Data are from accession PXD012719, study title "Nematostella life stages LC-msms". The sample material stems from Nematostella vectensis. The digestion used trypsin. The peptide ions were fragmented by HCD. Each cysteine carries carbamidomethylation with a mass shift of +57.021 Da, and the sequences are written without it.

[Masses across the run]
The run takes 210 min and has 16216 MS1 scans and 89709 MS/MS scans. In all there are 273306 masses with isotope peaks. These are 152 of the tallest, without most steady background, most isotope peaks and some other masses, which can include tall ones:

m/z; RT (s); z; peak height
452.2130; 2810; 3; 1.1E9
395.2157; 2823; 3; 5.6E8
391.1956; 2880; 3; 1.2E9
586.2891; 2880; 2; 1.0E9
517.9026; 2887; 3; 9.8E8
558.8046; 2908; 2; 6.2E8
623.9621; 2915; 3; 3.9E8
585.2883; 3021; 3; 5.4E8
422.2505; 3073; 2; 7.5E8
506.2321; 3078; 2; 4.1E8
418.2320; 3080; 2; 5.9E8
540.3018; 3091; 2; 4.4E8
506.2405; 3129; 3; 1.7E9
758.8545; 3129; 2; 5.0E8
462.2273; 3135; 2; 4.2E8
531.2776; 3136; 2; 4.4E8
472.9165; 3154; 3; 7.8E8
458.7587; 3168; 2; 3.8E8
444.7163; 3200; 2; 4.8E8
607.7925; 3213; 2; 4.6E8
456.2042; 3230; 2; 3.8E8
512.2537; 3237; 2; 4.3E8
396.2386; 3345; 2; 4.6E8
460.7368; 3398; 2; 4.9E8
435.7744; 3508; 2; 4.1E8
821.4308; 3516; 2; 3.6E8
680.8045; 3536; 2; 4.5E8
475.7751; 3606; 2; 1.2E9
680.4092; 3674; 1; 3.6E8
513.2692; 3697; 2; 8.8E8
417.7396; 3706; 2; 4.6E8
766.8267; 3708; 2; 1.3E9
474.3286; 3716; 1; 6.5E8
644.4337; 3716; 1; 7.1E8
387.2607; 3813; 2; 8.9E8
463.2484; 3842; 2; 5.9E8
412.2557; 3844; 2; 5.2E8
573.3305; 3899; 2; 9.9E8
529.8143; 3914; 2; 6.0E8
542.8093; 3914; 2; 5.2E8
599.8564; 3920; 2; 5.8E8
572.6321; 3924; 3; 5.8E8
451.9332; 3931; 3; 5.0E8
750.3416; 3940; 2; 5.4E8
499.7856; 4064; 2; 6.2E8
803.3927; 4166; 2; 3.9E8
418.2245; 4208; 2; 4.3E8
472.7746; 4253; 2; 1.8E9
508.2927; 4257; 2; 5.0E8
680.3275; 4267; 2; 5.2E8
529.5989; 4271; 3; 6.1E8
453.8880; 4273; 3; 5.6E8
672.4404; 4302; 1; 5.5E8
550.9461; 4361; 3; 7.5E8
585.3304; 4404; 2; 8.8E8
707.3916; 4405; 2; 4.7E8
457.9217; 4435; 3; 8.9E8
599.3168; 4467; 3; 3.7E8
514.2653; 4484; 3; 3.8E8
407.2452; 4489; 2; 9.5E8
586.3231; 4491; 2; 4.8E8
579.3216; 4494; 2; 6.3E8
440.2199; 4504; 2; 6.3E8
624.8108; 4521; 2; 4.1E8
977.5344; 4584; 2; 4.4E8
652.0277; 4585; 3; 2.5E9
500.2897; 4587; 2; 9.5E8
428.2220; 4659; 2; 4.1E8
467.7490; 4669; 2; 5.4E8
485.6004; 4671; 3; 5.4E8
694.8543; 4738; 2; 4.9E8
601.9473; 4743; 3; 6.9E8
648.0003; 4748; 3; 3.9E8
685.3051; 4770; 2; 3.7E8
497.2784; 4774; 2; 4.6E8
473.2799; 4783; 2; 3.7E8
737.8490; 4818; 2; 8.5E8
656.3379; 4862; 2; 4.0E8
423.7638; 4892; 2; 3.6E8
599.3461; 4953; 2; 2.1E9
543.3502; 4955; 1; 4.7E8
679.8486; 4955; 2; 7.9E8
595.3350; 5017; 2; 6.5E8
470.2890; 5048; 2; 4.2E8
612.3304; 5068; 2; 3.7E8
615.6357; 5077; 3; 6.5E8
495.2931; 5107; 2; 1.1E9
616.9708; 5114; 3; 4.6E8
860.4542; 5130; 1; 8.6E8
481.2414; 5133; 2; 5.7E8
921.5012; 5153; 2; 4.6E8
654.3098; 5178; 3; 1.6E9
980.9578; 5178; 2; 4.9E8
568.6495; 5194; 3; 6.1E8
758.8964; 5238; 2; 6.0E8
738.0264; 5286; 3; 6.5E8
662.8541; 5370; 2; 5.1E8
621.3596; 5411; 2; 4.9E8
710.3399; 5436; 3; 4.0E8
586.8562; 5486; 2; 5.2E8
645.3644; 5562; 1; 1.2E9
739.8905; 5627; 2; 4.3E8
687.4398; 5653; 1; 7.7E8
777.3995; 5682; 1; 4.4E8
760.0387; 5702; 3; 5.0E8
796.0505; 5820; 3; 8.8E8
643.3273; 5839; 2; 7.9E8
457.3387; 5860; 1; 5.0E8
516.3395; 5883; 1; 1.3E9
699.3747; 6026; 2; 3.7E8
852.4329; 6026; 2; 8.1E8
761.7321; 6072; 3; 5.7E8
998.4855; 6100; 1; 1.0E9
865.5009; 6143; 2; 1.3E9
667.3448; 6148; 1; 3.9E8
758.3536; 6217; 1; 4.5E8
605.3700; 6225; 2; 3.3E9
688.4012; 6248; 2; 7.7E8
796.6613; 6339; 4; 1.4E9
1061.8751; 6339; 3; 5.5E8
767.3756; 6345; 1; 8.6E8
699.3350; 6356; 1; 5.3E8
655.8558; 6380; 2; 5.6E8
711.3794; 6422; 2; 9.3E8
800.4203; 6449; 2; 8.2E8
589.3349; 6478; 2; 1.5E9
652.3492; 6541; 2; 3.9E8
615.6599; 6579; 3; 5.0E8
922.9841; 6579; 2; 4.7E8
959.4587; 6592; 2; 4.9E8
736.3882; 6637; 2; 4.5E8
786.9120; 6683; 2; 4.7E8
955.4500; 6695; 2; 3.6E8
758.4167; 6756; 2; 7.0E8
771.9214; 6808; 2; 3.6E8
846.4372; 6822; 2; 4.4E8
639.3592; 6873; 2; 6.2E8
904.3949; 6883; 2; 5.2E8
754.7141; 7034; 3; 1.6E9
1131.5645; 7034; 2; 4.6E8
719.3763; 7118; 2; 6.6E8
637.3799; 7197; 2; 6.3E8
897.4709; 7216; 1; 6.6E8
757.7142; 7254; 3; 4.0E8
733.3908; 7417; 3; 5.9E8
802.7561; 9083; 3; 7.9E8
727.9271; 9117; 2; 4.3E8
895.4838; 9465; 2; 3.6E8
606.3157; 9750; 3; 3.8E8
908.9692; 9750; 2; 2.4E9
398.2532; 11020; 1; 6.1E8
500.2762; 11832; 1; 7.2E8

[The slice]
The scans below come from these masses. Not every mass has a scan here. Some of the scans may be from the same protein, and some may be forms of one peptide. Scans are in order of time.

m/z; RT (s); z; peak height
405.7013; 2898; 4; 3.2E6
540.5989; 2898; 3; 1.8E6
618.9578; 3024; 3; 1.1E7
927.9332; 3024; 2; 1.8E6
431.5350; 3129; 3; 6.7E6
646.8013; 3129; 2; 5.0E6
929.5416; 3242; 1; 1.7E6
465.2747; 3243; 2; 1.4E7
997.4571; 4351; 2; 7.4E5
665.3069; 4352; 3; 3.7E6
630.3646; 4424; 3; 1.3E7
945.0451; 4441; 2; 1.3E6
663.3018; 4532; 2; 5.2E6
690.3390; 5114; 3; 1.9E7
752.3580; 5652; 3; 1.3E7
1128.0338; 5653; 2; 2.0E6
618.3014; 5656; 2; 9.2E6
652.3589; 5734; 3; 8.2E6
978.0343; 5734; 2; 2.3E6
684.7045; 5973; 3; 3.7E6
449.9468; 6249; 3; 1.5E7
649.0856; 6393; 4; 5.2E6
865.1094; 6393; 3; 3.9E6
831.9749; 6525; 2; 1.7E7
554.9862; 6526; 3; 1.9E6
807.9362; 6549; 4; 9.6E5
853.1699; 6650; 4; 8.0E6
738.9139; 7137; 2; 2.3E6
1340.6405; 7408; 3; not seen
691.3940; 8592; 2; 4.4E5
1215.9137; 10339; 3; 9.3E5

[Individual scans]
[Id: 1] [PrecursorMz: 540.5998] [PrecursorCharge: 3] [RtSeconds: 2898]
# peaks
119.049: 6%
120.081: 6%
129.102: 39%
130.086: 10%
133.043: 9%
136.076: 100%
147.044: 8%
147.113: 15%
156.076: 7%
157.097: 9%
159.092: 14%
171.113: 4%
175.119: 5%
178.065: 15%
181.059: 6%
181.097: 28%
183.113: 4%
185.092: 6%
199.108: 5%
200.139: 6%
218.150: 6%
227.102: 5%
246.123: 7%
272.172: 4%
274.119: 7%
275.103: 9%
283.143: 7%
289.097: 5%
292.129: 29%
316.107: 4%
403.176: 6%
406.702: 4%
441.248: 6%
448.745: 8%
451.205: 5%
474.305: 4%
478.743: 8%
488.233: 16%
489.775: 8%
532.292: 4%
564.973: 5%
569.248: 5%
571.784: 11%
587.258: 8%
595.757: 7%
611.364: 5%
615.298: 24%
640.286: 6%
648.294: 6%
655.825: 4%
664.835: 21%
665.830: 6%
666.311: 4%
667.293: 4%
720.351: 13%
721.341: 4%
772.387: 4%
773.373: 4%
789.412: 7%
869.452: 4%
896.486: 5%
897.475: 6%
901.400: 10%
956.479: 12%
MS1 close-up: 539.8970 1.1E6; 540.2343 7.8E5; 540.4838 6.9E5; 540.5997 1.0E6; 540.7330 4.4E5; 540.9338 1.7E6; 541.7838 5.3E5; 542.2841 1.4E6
Assignments:
129.102 → y_1-H2O
130.086 → y_1-NH3
136.076 → Y immonium
147.113 → y_1
159.092 → W immonium
200.139 → y_2-H2O
218.150 → y_2
274.119 → b_2-H2O
275.103 → b_2-NH3
292.129 → b_2
474.305 → y_4
478.743 → y_8++
571.784 → y_9++
611.364 → y_5
615.298 → y_10++
655.825 → y_11-H2O++
664.835 → y_11++
720.351 → y_12-NH3++
869.452 → y_7
956.479 → y_8
Peptide candidates:
  YQVSWSEEHKQAK (confidence 99%)
From: Translocon-associated protein subunit delta (NEMVEDRAFT_v1g237405, A7SP86)

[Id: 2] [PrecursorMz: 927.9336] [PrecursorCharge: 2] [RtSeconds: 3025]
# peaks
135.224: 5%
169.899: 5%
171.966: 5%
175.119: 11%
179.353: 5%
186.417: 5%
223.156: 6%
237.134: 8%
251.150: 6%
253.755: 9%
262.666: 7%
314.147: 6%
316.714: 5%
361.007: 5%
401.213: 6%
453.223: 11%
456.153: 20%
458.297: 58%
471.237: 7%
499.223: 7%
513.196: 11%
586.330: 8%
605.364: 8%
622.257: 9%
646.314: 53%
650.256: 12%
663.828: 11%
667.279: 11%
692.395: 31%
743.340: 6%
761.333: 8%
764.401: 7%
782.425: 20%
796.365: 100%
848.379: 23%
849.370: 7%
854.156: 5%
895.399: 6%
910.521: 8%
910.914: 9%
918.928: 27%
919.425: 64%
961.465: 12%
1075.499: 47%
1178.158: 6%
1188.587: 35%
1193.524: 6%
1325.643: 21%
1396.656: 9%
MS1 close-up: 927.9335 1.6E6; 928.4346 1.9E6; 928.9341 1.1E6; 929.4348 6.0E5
Assignments:
175.119 → y_1
223.156 → int. HI-CO
251.150 → int. HI
401.213 → y_3
513.196 → b_5-NH3
646.314 → y_6
650.256 → b_6-NH3
667.279 → b_6
743.340 → y_7-H2O
761.333 → y_7
848.379 → y_8
918.928 → precursor-H2O++
919.425 → precursor-NH3++
961.465 → y_9
1075.499 → y_10
1188.587 → y_11
1325.643 → y_12
Peptide candidates:
  QESNAHINISDGSTPER (confidence 99%)
From: K Homology domain-containing protein (NEMVEDRAFT_v1g236828, A7S1C6)

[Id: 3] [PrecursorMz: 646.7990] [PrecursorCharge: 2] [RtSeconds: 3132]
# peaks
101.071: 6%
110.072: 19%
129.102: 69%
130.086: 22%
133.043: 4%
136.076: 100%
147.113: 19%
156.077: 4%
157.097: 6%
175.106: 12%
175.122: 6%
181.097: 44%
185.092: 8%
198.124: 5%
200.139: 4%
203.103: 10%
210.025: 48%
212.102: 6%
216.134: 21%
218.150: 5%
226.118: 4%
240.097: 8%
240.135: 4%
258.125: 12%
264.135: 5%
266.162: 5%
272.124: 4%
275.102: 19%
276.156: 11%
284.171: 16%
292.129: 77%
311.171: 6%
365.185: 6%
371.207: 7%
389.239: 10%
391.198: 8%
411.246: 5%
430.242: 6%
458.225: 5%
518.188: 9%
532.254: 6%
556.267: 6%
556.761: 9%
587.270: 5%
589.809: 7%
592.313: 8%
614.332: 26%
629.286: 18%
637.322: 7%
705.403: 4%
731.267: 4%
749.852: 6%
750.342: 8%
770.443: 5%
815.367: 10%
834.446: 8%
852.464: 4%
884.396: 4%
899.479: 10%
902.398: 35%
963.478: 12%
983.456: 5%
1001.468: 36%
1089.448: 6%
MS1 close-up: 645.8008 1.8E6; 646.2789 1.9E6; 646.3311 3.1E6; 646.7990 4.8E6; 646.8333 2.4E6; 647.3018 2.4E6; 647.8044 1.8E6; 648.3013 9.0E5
Against scan 1, the neutral mass is about 327.19 Da lighter. Shared peaks include that scan's b_2 and y_1. Shifted by that mass: that scan's y_5 to 284.171 (y_2 here), y_8 to 629.286 (y_5 here).
Assignments:
101.071 → Q immonium
110.072 → H immonium
129.102 → y_1-H2O
130.086 → y_1-NH3
136.076 → Y immonium
147.113 → y_1
264.135 → a_2
266.162 → y_2-H2O
275.102 → b_2-NH3
284.171 → y_2
292.129 → b_2
391.198 → b_3
556.267 → y_9-H2O++
629.286 → y_5
815.367 → y_6
884.396 → y_7-H2O
902.398 → y_7
983.456 → y_8-H2O
1001.468 → y_8
Peptide candidates:
  YQVSWSEEHK (confidence 99%)
From: Translocon-associated protein subunit delta (NEMVEDRAFT_v1g237405, A7SP86)

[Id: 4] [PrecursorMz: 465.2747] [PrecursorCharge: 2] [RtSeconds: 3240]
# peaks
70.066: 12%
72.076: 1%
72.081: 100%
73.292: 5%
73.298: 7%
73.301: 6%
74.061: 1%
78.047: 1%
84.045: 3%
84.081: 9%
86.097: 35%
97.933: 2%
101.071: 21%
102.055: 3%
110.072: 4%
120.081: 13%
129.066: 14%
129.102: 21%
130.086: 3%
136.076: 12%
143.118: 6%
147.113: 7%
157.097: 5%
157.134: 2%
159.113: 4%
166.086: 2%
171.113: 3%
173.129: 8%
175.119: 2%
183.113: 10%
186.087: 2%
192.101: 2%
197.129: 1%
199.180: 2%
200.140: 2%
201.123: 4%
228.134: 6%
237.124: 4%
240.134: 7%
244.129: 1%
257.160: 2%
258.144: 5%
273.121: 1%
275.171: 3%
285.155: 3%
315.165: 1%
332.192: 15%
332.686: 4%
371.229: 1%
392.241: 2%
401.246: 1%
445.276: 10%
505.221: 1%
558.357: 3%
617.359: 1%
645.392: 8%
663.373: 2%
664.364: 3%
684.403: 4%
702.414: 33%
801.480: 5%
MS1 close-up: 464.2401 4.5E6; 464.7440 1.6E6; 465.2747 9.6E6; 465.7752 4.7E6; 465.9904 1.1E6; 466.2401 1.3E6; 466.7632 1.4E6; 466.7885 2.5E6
Assignments:
72.081 → V immonium
84.045 → Q-NH3 immonium
84.081 → K-NH3 immonium
86.097 → L/I immonium
101.071 → a_2
129.066 → b_2
129.102 → y_1-H2O
130.086 → y_1-NH3
143.118 → int. AV-CO
147.113 → y_1
157.097 → int. VG
171.113 → int. AV
173.129 → int. SI-CO
183.113 → int. SI-H2O
186.087 → int. GQ
200.140 → a_3
201.123 → int. SI
228.134 → b_3
244.129 → int. VGS
257.160 → y_2-H2O
258.144 → y_2-NH3
275.171 → y_2
285.155 → b_4
315.165 → y_3-NH3
332.192 → y_3
371.229 → int. GSII
392.241 → y_8-H2O++
401.246 → y_8++
445.276 → y_4
558.357 → y_5
645.392 → y_6
684.403 → y_7-H2O
702.414 → y_7
801.480 → y_8
Peptide candidates:
  GAVGSIIGQK (confidence 99%)
From: K Homology domain-containing protein (NEMVEDRAFT_v1g236828, A7S1C6)

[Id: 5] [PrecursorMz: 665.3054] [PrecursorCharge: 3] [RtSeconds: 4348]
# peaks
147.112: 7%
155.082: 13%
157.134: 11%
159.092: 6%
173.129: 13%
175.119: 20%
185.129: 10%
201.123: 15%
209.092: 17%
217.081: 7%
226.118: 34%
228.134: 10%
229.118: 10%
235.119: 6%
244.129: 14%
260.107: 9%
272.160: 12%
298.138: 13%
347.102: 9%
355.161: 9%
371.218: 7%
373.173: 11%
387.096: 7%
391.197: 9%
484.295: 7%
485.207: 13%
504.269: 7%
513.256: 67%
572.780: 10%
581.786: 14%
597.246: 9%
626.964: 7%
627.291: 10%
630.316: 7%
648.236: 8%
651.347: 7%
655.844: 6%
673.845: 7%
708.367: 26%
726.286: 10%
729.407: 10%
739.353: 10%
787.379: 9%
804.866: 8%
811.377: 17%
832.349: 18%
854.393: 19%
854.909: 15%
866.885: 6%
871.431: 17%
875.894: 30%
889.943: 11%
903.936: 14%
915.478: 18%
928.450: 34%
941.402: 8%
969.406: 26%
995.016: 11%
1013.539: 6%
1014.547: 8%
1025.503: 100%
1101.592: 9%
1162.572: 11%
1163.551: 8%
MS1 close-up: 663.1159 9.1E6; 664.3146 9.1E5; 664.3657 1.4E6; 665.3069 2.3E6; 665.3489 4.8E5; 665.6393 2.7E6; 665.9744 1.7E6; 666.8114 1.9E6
Assignments:
155.082 → int. PG
157.134 → int. AI-CO
173.129 → int. LS-CO
175.119 → y_1
185.129 → int. AI
201.123 → int. LS
217.081 → int. SE
226.118 → b_2-H2O
235.119 → int. HP
244.129 → b_2
347.102 → int. CDA
355.161 → b_3-H2O
373.173 → b_3
391.197 → y_3
485.207 → b_8++
513.256 → y_9++
572.780 → y_10-H2O++
581.786 → y_10++
626.964 → y_16+++
648.236 → b_5
651.347 → y_5
673.845 → y_12++
708.367 → y_6
811.377 → y_14++
832.349 → b_7
866.885 → y_15-H2O++
871.431 → y_7
875.894 → y_15++
928.450 → y_8
969.406 → b_8
1025.503 → y_9
1162.572 → y_10
Peptide candidates:
  DKECDAIHPGYGFLSER (confidence 99%)
From: Pyruvate carboxylase (NEMVEDRAFT_v1g159334, A7RIZ0)

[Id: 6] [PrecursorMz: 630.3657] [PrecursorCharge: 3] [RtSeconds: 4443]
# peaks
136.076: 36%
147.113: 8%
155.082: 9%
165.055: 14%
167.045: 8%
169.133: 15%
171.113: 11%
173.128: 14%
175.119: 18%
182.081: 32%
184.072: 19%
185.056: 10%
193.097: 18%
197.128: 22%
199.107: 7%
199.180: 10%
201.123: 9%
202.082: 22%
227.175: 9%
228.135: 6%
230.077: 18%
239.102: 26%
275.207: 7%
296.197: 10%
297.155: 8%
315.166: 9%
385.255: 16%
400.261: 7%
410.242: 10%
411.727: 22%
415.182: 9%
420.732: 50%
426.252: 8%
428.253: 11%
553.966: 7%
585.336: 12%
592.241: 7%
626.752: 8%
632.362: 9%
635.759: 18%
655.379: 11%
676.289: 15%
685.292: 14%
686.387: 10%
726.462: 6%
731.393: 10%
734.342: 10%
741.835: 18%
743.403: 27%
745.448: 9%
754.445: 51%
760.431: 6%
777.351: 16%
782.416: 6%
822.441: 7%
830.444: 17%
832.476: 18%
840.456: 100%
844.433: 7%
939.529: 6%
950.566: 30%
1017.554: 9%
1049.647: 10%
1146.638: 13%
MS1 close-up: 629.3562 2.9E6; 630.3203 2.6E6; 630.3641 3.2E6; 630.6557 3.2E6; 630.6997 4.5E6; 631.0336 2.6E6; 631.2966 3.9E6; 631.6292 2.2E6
Assignments:
175.119 → y_1
228.135 → int. AGV
296.197 → int. VPV
385.255 → y_3
411.727 → y_8-H2O++
420.732 → y_8++
426.252 → b_9++
585.336 → y_5
655.379 → b_7
686.387 → y_6
743.403 → y_7
754.445 → b_8
822.441 → y_8-H2O
840.456 → y_8
939.529 → y_9
950.566 → b_10
Peptide candidates:
  KVAVEAGVPVVPGTAEPIR (confidence 99%)
From: Pyruvate carboxylase (NEMVEDRAFT_v1g159334, A7RIZ0)

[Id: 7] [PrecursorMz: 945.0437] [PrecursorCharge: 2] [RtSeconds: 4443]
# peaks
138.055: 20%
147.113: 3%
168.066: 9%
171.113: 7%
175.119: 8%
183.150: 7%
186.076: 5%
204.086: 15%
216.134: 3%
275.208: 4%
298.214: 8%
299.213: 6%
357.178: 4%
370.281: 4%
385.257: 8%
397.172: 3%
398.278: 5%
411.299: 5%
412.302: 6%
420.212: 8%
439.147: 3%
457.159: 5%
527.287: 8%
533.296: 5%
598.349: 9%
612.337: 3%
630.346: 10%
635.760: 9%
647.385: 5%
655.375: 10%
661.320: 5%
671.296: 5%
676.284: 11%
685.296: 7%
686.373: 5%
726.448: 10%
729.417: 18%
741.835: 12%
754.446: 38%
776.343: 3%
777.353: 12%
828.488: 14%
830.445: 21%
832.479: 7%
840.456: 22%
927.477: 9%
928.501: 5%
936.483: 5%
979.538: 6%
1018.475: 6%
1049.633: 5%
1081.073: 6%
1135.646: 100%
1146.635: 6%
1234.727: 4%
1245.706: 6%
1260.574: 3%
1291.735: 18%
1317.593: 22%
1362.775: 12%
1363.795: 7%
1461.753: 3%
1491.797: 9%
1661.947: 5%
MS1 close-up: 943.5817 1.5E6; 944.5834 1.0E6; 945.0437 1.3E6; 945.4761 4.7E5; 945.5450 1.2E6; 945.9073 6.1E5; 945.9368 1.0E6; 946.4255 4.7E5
Same neutral mass as scan 6, in a different charge state and at about the same time. Recurring here: that scan's b_7, b_8, y_1, y_3, y_6 and y_8.
Assignments:
171.113 → int. VA
175.119 → y_1
299.213 → b_3
357.178 → int. VEAG
370.281 → a_4
385.257 → y_3
398.278 → b_4
598.349 → b_6
655.375 → b_7
686.373 → y_6
726.448 → a_8
754.446 → b_8
840.456 → y_8
1049.633 → b_11
1135.646 → y_11
1234.727 → y_12
1291.735 → y_13
1362.775 → y_14
1491.797 → y_15
1661.947 → y_17
Peptide candidates:
  KVAVEAGVPVVPGTAEPIR (confidence 99%)
From: Pyruvate carboxylase (NEMVEDRAFT_v1g159334, A7RIZ0)

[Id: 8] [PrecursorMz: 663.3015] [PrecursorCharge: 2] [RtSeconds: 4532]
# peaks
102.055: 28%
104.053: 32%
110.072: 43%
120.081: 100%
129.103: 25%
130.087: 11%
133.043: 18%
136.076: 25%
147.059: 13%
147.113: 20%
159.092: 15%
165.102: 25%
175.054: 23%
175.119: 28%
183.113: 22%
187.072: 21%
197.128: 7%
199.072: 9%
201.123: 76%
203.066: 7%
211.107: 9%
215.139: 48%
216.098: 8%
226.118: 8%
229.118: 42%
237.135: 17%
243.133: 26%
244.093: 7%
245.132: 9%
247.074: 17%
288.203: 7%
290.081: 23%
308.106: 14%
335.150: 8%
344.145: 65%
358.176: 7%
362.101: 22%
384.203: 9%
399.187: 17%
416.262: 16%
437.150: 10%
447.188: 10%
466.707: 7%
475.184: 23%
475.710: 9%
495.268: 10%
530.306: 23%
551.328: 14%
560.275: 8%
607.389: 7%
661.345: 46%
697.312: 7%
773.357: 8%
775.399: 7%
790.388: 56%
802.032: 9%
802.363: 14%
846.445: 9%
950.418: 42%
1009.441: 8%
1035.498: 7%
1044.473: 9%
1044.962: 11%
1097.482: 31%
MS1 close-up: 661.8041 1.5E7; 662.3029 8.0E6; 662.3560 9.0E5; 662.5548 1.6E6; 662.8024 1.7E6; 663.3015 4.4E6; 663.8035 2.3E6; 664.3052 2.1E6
Assignments:
102.055 → a_1
104.053 → M immonium
120.081 → F immonium
133.043 → C(cam) immonium
175.119 → y_1
201.123 → a_2
211.107 → b_2-H2O
229.118 → b_2
288.203 → y_2
290.081 → int. CE
308.106 → int. FC
358.176 → b_3-H2O
416.262 → y_4
437.150 → int. FCE
466.707 → y_8-H2O++
475.710 → y_8++
530.306 → y_5
661.345 → y_6
773.357 → y_7-NH3
790.388 → y_7
950.418 → y_8
1097.482 → y_9
Peptide candidates:
  EVFCEMNGALR (confidence 99%)
From: Pyruvate carboxylase (NEMVEDRAFT_v1g159334, A7RIZ0)

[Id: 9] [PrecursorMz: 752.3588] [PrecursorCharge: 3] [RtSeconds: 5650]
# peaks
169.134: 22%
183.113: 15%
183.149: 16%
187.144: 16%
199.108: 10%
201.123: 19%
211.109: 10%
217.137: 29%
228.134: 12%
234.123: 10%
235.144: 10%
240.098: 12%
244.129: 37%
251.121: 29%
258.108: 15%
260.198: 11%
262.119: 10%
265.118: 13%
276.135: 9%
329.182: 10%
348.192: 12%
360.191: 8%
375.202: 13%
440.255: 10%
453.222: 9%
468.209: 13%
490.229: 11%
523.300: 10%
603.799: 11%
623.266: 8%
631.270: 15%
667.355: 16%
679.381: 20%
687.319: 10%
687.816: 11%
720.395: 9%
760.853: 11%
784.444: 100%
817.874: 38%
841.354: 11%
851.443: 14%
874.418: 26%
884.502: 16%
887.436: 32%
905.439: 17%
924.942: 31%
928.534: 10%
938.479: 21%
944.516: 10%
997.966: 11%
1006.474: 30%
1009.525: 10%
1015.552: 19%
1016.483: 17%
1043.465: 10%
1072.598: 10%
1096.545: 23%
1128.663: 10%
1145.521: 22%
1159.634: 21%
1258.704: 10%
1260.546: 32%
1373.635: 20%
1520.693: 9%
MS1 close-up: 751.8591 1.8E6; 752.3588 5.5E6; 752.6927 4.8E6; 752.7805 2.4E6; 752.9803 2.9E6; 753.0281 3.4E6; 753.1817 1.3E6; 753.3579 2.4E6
Assignments:
244.129 → b_3
329.182 → int. TIN
375.202 → int. INF
490.229 → b_5-H2O
667.355 → y_5
687.319 → y_11++
687.816 → y_11++ isotope
760.853 → y_12++
817.874 → y_13++
874.418 → y_14++
887.436 → y_7
924.942 → y_15++
997.966 → y_16-NH3++
1006.474 → y_16++
1016.483 → y_8
1145.521 → y_9
1260.546 → y_10
1373.635 → y_11
1520.693 → y_12
Peptide candidates:
  SGVYTINFLDEEGYSNYRK (confidence 99%)
From: Translocon-associated protein subunit delta (NEMVEDRAFT_v1g237405, A7SP86)

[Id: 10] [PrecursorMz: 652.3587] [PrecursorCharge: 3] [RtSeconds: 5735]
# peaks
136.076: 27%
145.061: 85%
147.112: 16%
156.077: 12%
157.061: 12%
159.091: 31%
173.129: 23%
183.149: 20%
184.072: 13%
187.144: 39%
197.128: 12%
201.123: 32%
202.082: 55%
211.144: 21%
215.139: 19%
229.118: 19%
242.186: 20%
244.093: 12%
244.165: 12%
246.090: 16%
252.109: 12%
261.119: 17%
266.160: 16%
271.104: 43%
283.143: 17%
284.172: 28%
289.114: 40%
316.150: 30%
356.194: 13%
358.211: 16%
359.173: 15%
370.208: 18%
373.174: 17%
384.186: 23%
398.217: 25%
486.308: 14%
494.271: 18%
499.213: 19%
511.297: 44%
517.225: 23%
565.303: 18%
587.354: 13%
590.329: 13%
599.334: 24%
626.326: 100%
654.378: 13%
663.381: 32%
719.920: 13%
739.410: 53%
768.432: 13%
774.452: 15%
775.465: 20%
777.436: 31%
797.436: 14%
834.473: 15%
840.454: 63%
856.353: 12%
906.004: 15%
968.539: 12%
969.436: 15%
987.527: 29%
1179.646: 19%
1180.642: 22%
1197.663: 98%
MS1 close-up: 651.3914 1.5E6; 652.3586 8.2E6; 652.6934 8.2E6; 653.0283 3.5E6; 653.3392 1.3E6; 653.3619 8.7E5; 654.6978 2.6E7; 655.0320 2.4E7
Assignments:
145.061 → b_2
147.112 → y_1
173.129 → int. SL-CO
183.149 → int. PL-CO
184.072 → b_3-H2O
187.144 → int. TI-CO
197.128 → int. TI-H2O
201.123 → int. SL
202.082 → b_3
211.144 → int. PL
215.139 → int. TI
229.118 → int. LD
242.186 → int. IK
252.109 → int. NH
261.119 → a_4
266.160 → y_2-H2O
271.104 → b_4-H2O
284.172 → y_2
289.114 → b_4
316.150 → int. SLD
358.211 → int. PLF
370.208 → y_6++
373.174 → int. GSLD
384.186 → b_5-H2O
398.217 → y_3
486.308 → int. KPLF
494.271 → y_8++
499.213 → b_6-H2O
511.297 → y_4
517.225 → b_6
590.329 → y_10-H2O++
599.334 → y_10++
626.326 → y_5
654.378 → y_11-H2O++
663.381 → y_11++
719.920 → y_12++
739.410 → y_6
768.432 → y_13-H2O++
777.436 → y_13++
840.454 → y_7
906.004 → y_16++
968.539 → b_10
987.527 → y_8
1179.646 → y_10-H2O
1180.642 → y_10-NH3
1197.663 → y_10
Peptide candidates:
  SGGSLDIKPLFTIDINHK (confidence 99%)
From: Translocon-associated protein subunit delta (NEMVEDRAFT_v1g237405, A7SP86)

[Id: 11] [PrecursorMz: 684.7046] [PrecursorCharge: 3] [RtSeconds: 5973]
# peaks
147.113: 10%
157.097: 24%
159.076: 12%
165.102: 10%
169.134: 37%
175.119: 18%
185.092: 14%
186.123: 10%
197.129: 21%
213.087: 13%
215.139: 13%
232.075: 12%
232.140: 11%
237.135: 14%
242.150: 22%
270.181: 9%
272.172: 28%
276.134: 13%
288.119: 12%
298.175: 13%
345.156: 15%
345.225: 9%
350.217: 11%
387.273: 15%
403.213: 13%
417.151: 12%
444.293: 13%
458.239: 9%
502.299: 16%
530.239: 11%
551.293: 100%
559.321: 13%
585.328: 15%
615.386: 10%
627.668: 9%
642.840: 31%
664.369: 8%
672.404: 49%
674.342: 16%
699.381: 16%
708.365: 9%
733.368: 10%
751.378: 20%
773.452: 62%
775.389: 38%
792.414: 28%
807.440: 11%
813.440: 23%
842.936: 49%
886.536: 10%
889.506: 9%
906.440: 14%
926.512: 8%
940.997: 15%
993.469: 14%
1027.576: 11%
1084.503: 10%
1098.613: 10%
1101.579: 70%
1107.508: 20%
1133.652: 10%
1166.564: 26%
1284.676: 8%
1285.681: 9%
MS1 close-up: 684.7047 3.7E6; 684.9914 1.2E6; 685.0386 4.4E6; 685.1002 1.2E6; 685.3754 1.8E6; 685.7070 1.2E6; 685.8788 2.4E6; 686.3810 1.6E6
Assignments:
175.119 → y_1
242.150 → b_2
387.273 → y_3
502.299 → y_4
615.386 → y_5
672.404 → y_6
708.365 → b_6
773.452 → y_7
807.440 → b_7
886.536 → y_8
1166.564 → b_10
Peptide candidates:
  LQVEHTVTEEITGIDLVR (confidence 99%)
From: Pyruvate carboxylase (NEMVEDRAFT_v1g159334, A7RIZ0)
Probable second peptide in the scan: ACGGAIQTSVNSMTDDVLGR [z=3] - b_2 232.075, y_2 232.140, y_3 345.225, y_4 444.293, b_6 530.239, y_5 559.321, y_7 775.389, y_8 906.440, y_9 993.469, y_10 1107.508

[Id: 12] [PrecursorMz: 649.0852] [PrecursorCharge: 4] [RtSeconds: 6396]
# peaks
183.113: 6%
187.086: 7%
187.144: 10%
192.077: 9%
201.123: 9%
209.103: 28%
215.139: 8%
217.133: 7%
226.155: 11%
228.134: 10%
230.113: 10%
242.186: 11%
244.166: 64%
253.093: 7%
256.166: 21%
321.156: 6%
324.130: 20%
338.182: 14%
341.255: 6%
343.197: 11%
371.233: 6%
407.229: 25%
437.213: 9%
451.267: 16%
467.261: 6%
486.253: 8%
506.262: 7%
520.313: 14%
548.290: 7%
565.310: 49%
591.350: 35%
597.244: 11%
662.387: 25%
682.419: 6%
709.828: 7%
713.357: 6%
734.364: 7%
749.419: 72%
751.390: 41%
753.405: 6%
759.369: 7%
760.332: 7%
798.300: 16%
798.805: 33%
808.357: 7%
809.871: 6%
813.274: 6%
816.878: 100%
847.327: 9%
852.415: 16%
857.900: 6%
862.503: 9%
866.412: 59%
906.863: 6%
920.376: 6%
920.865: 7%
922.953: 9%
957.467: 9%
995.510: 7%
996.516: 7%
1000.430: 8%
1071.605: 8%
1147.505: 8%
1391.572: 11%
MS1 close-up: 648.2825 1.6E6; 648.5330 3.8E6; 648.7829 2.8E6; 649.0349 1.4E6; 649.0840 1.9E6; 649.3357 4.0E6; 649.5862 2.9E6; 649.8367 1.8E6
Assignments:
183.113 → int. LS-H2O
201.123 → int. LS
226.155 → y_2-H2O
228.134 → int. NI
230.113 → int. SAA
242.186 → b_2
244.166 → y_2
256.166 → int. AAL
343.197 → int. LSAA
407.229 → y_3
486.253 → b_4
520.313 → y_4
591.350 → y_5
662.387 → y_6
709.828 → b_12++
749.419 → y_7
759.369 → b_13++
816.878 → b_14++
857.900 → b_15-NH3++
862.503 → y_8
866.412 → b_15++
922.953 → b_16++
957.467 → b_17-H2O++
Peptide candidates:
  LKEDFGDDNIRDVDVLSAALYPK (confidence 99%)
From: Pyruvate carboxylase (NEMVEDRAFT_v1g159334, A7RIZ0)

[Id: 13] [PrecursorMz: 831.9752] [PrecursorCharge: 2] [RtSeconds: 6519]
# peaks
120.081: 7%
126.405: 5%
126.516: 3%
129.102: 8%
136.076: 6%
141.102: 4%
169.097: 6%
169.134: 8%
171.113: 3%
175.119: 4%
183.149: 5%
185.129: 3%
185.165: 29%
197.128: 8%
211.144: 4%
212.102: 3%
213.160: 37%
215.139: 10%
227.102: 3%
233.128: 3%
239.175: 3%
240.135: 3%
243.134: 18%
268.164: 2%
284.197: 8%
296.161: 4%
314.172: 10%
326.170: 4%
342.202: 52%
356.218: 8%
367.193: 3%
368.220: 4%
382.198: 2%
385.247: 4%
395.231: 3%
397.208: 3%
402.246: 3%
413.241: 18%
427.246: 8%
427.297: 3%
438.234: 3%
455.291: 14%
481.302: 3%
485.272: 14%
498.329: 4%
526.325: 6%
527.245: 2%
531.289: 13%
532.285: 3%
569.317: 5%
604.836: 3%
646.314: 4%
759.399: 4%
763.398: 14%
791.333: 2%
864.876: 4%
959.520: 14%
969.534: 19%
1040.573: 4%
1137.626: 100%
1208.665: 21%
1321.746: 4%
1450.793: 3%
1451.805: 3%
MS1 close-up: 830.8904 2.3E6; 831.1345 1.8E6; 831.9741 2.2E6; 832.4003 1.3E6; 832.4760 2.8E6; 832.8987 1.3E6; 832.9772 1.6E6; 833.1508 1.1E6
Assignments:
141.102 → int. AP-CO
169.097 → int. AP
175.119 → y_1
183.149 → int. PL-CO
185.129 → int. IA
185.165 → a_2
211.144 → int. PL
213.160 → b_2
215.139 → int. IE-CO
240.135 → int. APA
243.134 → int. IE
296.161 → int. EIA-H2O
314.172 → int. EIA
342.202 → b_3
356.218 → int. IEI
402.246 → y_3
455.291 → b_4
485.272 → y_8++
498.329 → a_5
526.325 → b_5
531.289 → y_4
569.317 → y_10++
604.836 → y_11++
646.314 → y_5
759.399 → y_6
969.534 → y_8
1040.573 → y_9
1137.626 → y_10
1208.665 → y_11
1321.746 → y_12
1450.793 → y_13
1451.805 → y_13 isotope
Peptide candidates:
  VIEIAPAPLLDENIR (confidence 99%)
From: Pyruvate carboxylase (NEMVEDRAFT_v1g159334, A7RIZ0)

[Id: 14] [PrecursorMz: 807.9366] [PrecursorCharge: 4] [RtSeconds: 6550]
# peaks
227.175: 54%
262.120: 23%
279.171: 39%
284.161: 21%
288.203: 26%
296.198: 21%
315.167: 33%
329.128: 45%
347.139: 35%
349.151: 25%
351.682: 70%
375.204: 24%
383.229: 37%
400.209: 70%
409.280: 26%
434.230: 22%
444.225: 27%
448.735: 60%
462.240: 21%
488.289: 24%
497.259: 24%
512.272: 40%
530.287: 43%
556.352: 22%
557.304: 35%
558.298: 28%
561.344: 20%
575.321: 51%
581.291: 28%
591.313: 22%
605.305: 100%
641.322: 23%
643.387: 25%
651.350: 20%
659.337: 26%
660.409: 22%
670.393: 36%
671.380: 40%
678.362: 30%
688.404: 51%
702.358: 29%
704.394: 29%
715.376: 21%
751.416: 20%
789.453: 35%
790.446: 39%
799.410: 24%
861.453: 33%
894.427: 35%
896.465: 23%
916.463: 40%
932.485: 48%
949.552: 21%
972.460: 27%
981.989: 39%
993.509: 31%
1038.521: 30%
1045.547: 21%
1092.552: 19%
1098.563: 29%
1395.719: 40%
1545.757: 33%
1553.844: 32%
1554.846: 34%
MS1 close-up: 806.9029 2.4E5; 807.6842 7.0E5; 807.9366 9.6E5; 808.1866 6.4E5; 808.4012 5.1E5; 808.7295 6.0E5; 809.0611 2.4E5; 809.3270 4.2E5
Assignments: no assignments
Peptide candidates: unidentified

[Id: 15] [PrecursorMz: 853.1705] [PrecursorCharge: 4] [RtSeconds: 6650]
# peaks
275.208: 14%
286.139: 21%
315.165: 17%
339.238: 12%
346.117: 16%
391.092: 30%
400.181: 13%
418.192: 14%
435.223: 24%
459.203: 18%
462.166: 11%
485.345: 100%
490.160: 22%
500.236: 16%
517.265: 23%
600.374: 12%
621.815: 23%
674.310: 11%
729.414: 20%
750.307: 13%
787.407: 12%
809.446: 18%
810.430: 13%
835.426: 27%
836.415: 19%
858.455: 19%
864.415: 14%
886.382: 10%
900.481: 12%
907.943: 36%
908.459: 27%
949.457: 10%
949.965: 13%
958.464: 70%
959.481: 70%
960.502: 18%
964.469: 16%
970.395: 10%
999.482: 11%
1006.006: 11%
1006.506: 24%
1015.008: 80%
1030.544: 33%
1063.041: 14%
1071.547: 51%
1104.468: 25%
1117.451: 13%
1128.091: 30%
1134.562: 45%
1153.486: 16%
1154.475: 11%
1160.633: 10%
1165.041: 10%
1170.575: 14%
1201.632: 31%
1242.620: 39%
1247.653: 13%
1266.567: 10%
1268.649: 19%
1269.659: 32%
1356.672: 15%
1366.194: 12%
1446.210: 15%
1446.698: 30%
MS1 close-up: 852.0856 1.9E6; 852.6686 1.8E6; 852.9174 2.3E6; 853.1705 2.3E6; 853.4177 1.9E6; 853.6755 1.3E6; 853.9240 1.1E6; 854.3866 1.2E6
Assignments:
275.208 → y_2
286.139 → b_3-H2O
315.165 → int. TNV
339.238 → int. PLK
391.092 → int. CDD
400.181 → b_4-H2O
418.192 → b_4
485.345 → y_4
490.160 → int. VCDD
500.236 → b_5-NH3
517.265 → b_5
600.374 → y_5
621.815 → y_11++
729.414 → y_6
858.455 → y_7
864.415 → y_15++
907.943 → y_16++
949.457 → y_17-H2O++
949.965 → y_17-NH3++
958.464 → y_17++
964.469 → y_25+++
1006.006 → y_18-H2O++
1006.506 → y_18-NH3++
1015.008 → y_18++
1030.544 → y_9
1063.041 → y_19-NH3++
1071.547 → y_19++
1128.091 → y_20++
1153.486 → b_10
1201.632 → y_21++
1242.620 → y_11
1266.567 → b_11
1356.672 → y_12
1366.194 → y_24++
1446.210 → y_25++
Peptide candidates:
  TTTNVCDDVFLILTSNKENPDATEEDPLKK isolated at M+2 (confidence 99%)
From: Eukaryotic translation initiation factor 3 subunit G (v1g171563, A7SKE9)

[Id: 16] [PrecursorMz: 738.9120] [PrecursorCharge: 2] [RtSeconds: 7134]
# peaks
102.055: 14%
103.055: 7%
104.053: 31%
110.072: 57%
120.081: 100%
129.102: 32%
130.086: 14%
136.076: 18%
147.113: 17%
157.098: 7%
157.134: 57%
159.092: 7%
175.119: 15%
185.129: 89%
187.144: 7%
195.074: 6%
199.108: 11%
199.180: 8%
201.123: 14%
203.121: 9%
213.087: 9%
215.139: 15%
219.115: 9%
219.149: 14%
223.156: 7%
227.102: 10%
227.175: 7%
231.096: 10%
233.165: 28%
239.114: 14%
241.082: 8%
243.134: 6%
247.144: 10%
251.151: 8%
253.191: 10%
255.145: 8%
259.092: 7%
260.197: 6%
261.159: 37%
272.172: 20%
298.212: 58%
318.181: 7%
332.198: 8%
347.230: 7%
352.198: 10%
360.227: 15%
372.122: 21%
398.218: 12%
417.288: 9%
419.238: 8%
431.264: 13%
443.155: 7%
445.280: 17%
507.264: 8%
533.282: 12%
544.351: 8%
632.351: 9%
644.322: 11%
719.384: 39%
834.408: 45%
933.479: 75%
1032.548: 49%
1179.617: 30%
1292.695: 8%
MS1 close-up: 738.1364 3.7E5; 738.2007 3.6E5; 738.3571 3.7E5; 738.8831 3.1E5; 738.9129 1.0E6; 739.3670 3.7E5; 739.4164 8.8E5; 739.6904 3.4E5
Assignments:
120.081 → F immonium
157.134 → a_2
175.119 → y_1
185.129 → b_2
199.180 → int. IL-CO
219.149 → int. FV-CO
227.175 → int. IL
233.165 → int. LF-CO
247.144 → int. FV
255.145 → y_2-NH3
261.159 → int. LF
272.172 → y_2
298.212 → b_3
360.227 → int. LFV
417.288 → a_4
419.238 → y_3
445.280 → b_4
533.282 → y_4
544.351 → b_5
632.351 → y_5
719.384 → y_6
834.408 → y_7
933.479 → y_8
1032.548 → y_9
1179.617 → y_10
1292.695 → y_11
Peptide candidates:
  AILFVVDSVNFPR (confidence 99%)
From: ADP-ribosylation factor-related protein 1 (NEMVEDRAFT_v1g79420, A7REZ8)

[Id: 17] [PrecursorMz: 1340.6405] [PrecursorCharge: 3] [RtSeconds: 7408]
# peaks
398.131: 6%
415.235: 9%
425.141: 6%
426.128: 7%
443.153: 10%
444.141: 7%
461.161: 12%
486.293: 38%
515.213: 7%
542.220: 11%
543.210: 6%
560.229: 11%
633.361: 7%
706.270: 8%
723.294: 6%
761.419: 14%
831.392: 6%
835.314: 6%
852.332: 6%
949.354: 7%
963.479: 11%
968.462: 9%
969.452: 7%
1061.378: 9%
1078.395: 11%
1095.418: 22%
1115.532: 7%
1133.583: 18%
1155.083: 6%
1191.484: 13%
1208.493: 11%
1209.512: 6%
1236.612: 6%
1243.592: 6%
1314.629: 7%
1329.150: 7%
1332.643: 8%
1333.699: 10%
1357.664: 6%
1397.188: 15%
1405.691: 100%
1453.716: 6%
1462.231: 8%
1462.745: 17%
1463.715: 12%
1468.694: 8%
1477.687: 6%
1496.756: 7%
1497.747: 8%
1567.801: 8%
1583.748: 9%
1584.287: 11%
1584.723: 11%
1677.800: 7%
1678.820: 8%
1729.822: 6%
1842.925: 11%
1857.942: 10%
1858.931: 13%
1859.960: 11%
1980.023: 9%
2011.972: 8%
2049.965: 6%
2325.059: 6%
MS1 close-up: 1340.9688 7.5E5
Assignments:
443.153 → b_5-H2O
444.141 → b_5-NH3
461.161 → b_5
486.293 → y_4
542.220 → b_6-H2O
543.210 → b_6-NH3
560.229 → b_6
633.361 → y_5
706.270 → b_7-NH3
723.294 → b_7
761.419 → y_6
835.314 → b_8-NH3
852.332 → b_8
949.354 → b_9-NH3
963.479 → y_8
1078.395 → b_10-NH3
1095.418 → b_10
1133.583 → y_10
1191.484 → b_11-NH3
1208.493 → b_11
1333.699 → y_12
1397.188 → y_25-NH3++
1405.691 → y_25++
1453.716 → y_26-NH3++
1462.231 → y_26++
1462.745 → y_26++ isotope
1496.756 → y_13
1497.747 → y_13 isotope
1567.801 → y_14
1678.820 → y_15-NH3
1729.822 → y_30++
1842.925 → y_16
Peptide candidates:
  SGNSDVYENEIPGGQYTNLHFQAYSLGLSDQFPEIK isolated at M+2 (confidence 90%)
From: Pyruvate carboxylase (NEMVEDRAFT_v1g159334, A7RIZ0)

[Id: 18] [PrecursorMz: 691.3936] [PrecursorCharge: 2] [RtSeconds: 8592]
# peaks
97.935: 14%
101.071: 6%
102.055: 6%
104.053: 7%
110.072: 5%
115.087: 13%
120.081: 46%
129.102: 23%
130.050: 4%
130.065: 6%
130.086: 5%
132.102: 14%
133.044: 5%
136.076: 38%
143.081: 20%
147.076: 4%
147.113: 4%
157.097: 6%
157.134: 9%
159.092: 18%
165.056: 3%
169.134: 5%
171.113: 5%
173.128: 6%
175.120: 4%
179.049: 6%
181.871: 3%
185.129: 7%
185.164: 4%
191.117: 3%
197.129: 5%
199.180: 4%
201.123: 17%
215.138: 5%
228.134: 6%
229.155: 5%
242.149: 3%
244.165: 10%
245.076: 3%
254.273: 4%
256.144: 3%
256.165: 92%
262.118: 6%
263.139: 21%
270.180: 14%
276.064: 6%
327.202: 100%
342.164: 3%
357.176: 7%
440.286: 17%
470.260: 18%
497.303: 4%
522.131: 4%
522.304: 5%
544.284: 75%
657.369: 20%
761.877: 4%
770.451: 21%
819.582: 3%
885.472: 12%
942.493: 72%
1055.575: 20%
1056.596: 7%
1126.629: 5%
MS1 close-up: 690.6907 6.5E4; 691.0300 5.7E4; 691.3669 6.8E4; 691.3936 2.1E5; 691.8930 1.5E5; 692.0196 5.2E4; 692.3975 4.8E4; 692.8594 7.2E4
Assignments:
115.087 → a_1
143.081 → b_1
157.134 → int. LA-CO
171.113 → int. IG
175.120 → y_1
185.129 → int. LA
242.149 → int. AIG
256.165 → b_2
327.202 → b_3
357.176 → int. AIGD
440.286 → b_4
497.303 → b_5
544.284 → y_5
657.369 → y_6
770.451 → y_7
885.472 → y_8
942.493 → y_9
1055.575 → y_10
1126.629 → y_11
Peptide candidates:
  (carb)-VLAIGDLLPNGTR (confidence 85%)
  something else (confidence 15%)
From: Pyruvate carboxylase (NEMVEDRAFT_v1g159334, A7RIZ0)

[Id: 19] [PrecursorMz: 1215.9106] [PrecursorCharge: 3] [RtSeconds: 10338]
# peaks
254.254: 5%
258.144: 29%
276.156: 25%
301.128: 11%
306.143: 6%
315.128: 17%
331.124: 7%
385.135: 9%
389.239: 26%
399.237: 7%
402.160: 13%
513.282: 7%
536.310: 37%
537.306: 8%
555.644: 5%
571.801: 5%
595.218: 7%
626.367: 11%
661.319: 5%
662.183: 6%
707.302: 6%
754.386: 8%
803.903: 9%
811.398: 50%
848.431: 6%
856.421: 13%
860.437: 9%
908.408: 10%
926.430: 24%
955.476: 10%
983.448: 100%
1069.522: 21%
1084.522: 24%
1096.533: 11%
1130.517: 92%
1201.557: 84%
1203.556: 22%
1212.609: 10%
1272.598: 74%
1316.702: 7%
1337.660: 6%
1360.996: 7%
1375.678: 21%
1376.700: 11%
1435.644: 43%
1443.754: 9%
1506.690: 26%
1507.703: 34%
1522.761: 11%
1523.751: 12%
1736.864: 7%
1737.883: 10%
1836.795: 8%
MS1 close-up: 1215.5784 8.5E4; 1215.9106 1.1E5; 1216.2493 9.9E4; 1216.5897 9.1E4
Assignments:
258.144 → y_2-H2O
276.156 → y_2
301.128 → int. WN
306.143 → int. AYA
315.128 → int. NEA
331.124 → int. SNE
389.239 → y_3
399.237 → b_3
402.160 → int. ASNE
513.282 → b_4
536.310 → y_4
626.367 → b_5
754.386 → y_6
803.903 → b_13-NH3++
811.398 → y_7
856.421 → b_7
860.437 → b_14-NH3++
908.408 → y_8-H2O
926.430 → y_8
955.476 → b_8
983.448 → y_9
1069.522 → b_18++
1084.522 → b_9
1096.533 → b_19-NH3++
1130.517 → y_10
1201.557 → y_11
1212.609 → b_10
1272.598 → y_12
1375.678 → b_11
1435.644 → y_13
1506.690 → y_14
1507.703 → y_14 isotope
1522.761 → b_12
1736.864 → b_14
1836.795 → y_17
Peptide candidates:
  VIWNLDDVEKYFTLASNEAYAAFGDGSMFIEK isolated at M+2 (confidence 85%)
  VIWNLDDVEKYFTLASN(deam)EAYAAFGDGSMFIEK isolated at M+1 (confidence 10%)
Deamidation and a 13C precursor both add about 1 Da.
From: Pyruvate carboxylase (NEMVEDRAFT_v1g159334, A7RIZ0)

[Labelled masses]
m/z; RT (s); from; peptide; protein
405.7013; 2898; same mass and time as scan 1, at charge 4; YQVSWSEEHKQAK; Translocon-associated protein subunit delta (A7SP86)
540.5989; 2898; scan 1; YQVSWSEEHKQAK; Translocon-associated protein subunit delta (A7SP86)
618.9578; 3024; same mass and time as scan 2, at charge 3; QESNAHINISDGSTPER; K Homology domain-containing protein (A7S1C6)
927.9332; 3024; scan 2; QESNAHINISDGSTPER; K Homology domain-containing protein (A7S1C6)
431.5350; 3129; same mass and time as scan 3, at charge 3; YQVSWSEEHK; Translocon-associated protein subunit delta (A7SP86)
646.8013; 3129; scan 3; YQVSWSEEHK; Translocon-associated protein subunit delta (A7SP86)
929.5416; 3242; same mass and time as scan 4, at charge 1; GAVGSIIGQK; K Homology domain-containing protein (A7S1C6)
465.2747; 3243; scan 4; GAVGSIIGQK; K Homology domain-containing protein (A7S1C6)
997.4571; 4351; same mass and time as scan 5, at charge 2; DKECDAIHPGYGFLSER; Pyruvate carboxylase (A7RIZ0)
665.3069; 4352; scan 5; DKECDAIHPGYGFLSER; Pyruvate carboxylase (A7RIZ0)
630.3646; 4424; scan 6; KVAVEAGVPVVPGTAEPIR; Pyruvate carboxylase (A7RIZ0)
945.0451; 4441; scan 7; KVAVEAGVPVVPGTAEPIR; Pyruvate carboxylase (A7RIZ0)
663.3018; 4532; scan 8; EVFCEMNGALR; Pyruvate carboxylase (A7RIZ0)
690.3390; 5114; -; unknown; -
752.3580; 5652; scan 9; SGVYTINFLDEEGYSNYRK; Translocon-associated protein subunit delta (A7SP86)
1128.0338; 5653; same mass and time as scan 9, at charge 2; SGVYTINFLDEEGYSNYRK; Translocon-associated protein subunit delta (A7SP86)
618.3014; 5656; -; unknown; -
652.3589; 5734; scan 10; SGGSLDIKPLFTIDINHK; Translocon-associated protein subunit delta (A7SP86)
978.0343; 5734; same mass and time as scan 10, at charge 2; SGGSLDIKPLFTIDINHK; Translocon-associated protein subunit delta (A7SP86)
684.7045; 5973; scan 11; LQVEHTVTEEITGIDLVR; Pyruvate carboxylase (A7RIZ0)
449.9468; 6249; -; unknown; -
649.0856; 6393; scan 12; LKEDFGDDNIRDVDVLSAALYPK; Pyruvate carboxylase (A7RIZ0)
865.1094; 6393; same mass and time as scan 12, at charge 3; LKEDFGDDNIRDVDVLSAALYPK; Pyruvate carboxylase (A7RIZ0)
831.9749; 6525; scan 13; VIEIAPAPLLDENIR; Pyruvate carboxylase (A7RIZ0)
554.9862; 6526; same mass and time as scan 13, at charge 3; VIEIAPAPLLDENIR; Pyruvate carboxylase (A7RIZ0)
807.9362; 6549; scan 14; unknown; -
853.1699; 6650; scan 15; TTTNVCDDVFLILTSNKENPDATEEDPLKK isolated at M+2; v1g171563
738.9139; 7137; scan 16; AILFVVDSVNFPR; ADP-ribosylation factor-related protein 1 (A7REZ8)
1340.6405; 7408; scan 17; SGNSDVYENEIPGGQYTNLHFQAYSLGLSDQFPEIK isolated at M+2; Pyruvate carboxylase (A7RIZ0)
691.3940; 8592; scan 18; (carb)-VLAIGDLLPNGTR; Pyruvate carboxylase (A7RIZ0)
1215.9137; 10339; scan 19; VIWNLDDVEKYFTLASNEAYAAFGDGSMFIEK isolated at M+2; Pyruvate carboxylase (A7RIZ0)

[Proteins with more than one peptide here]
- Scans 1, 3, 9 and 10: 4 peptides of Translocon-associated protein subunit delta (NEMVEDRAFT_v1g237405, A7SP86). These scans cover residues 84-115 and 119-136 of its 171 residues.
- Scans 2 and 4: 2 peptides of K Homology domain-containing protein (NEMVEDRAFT_v1g236828, A7S1C6). These scans cover residues 54-70 and 256-265 of its 338 residues.
- Scans 5, 6, 7, 8, 11, 12, 13, 17, 18 and 19: 9 peptides of Pyruvate carboxylase (NEMVEDRAFT_v1g159334, A7RIZ0). These scans cover residues 68-84, 117-135, 166-197, 234-248, 289-306, 814-849, 952-974 and 1021-1044 of its 1140 residues.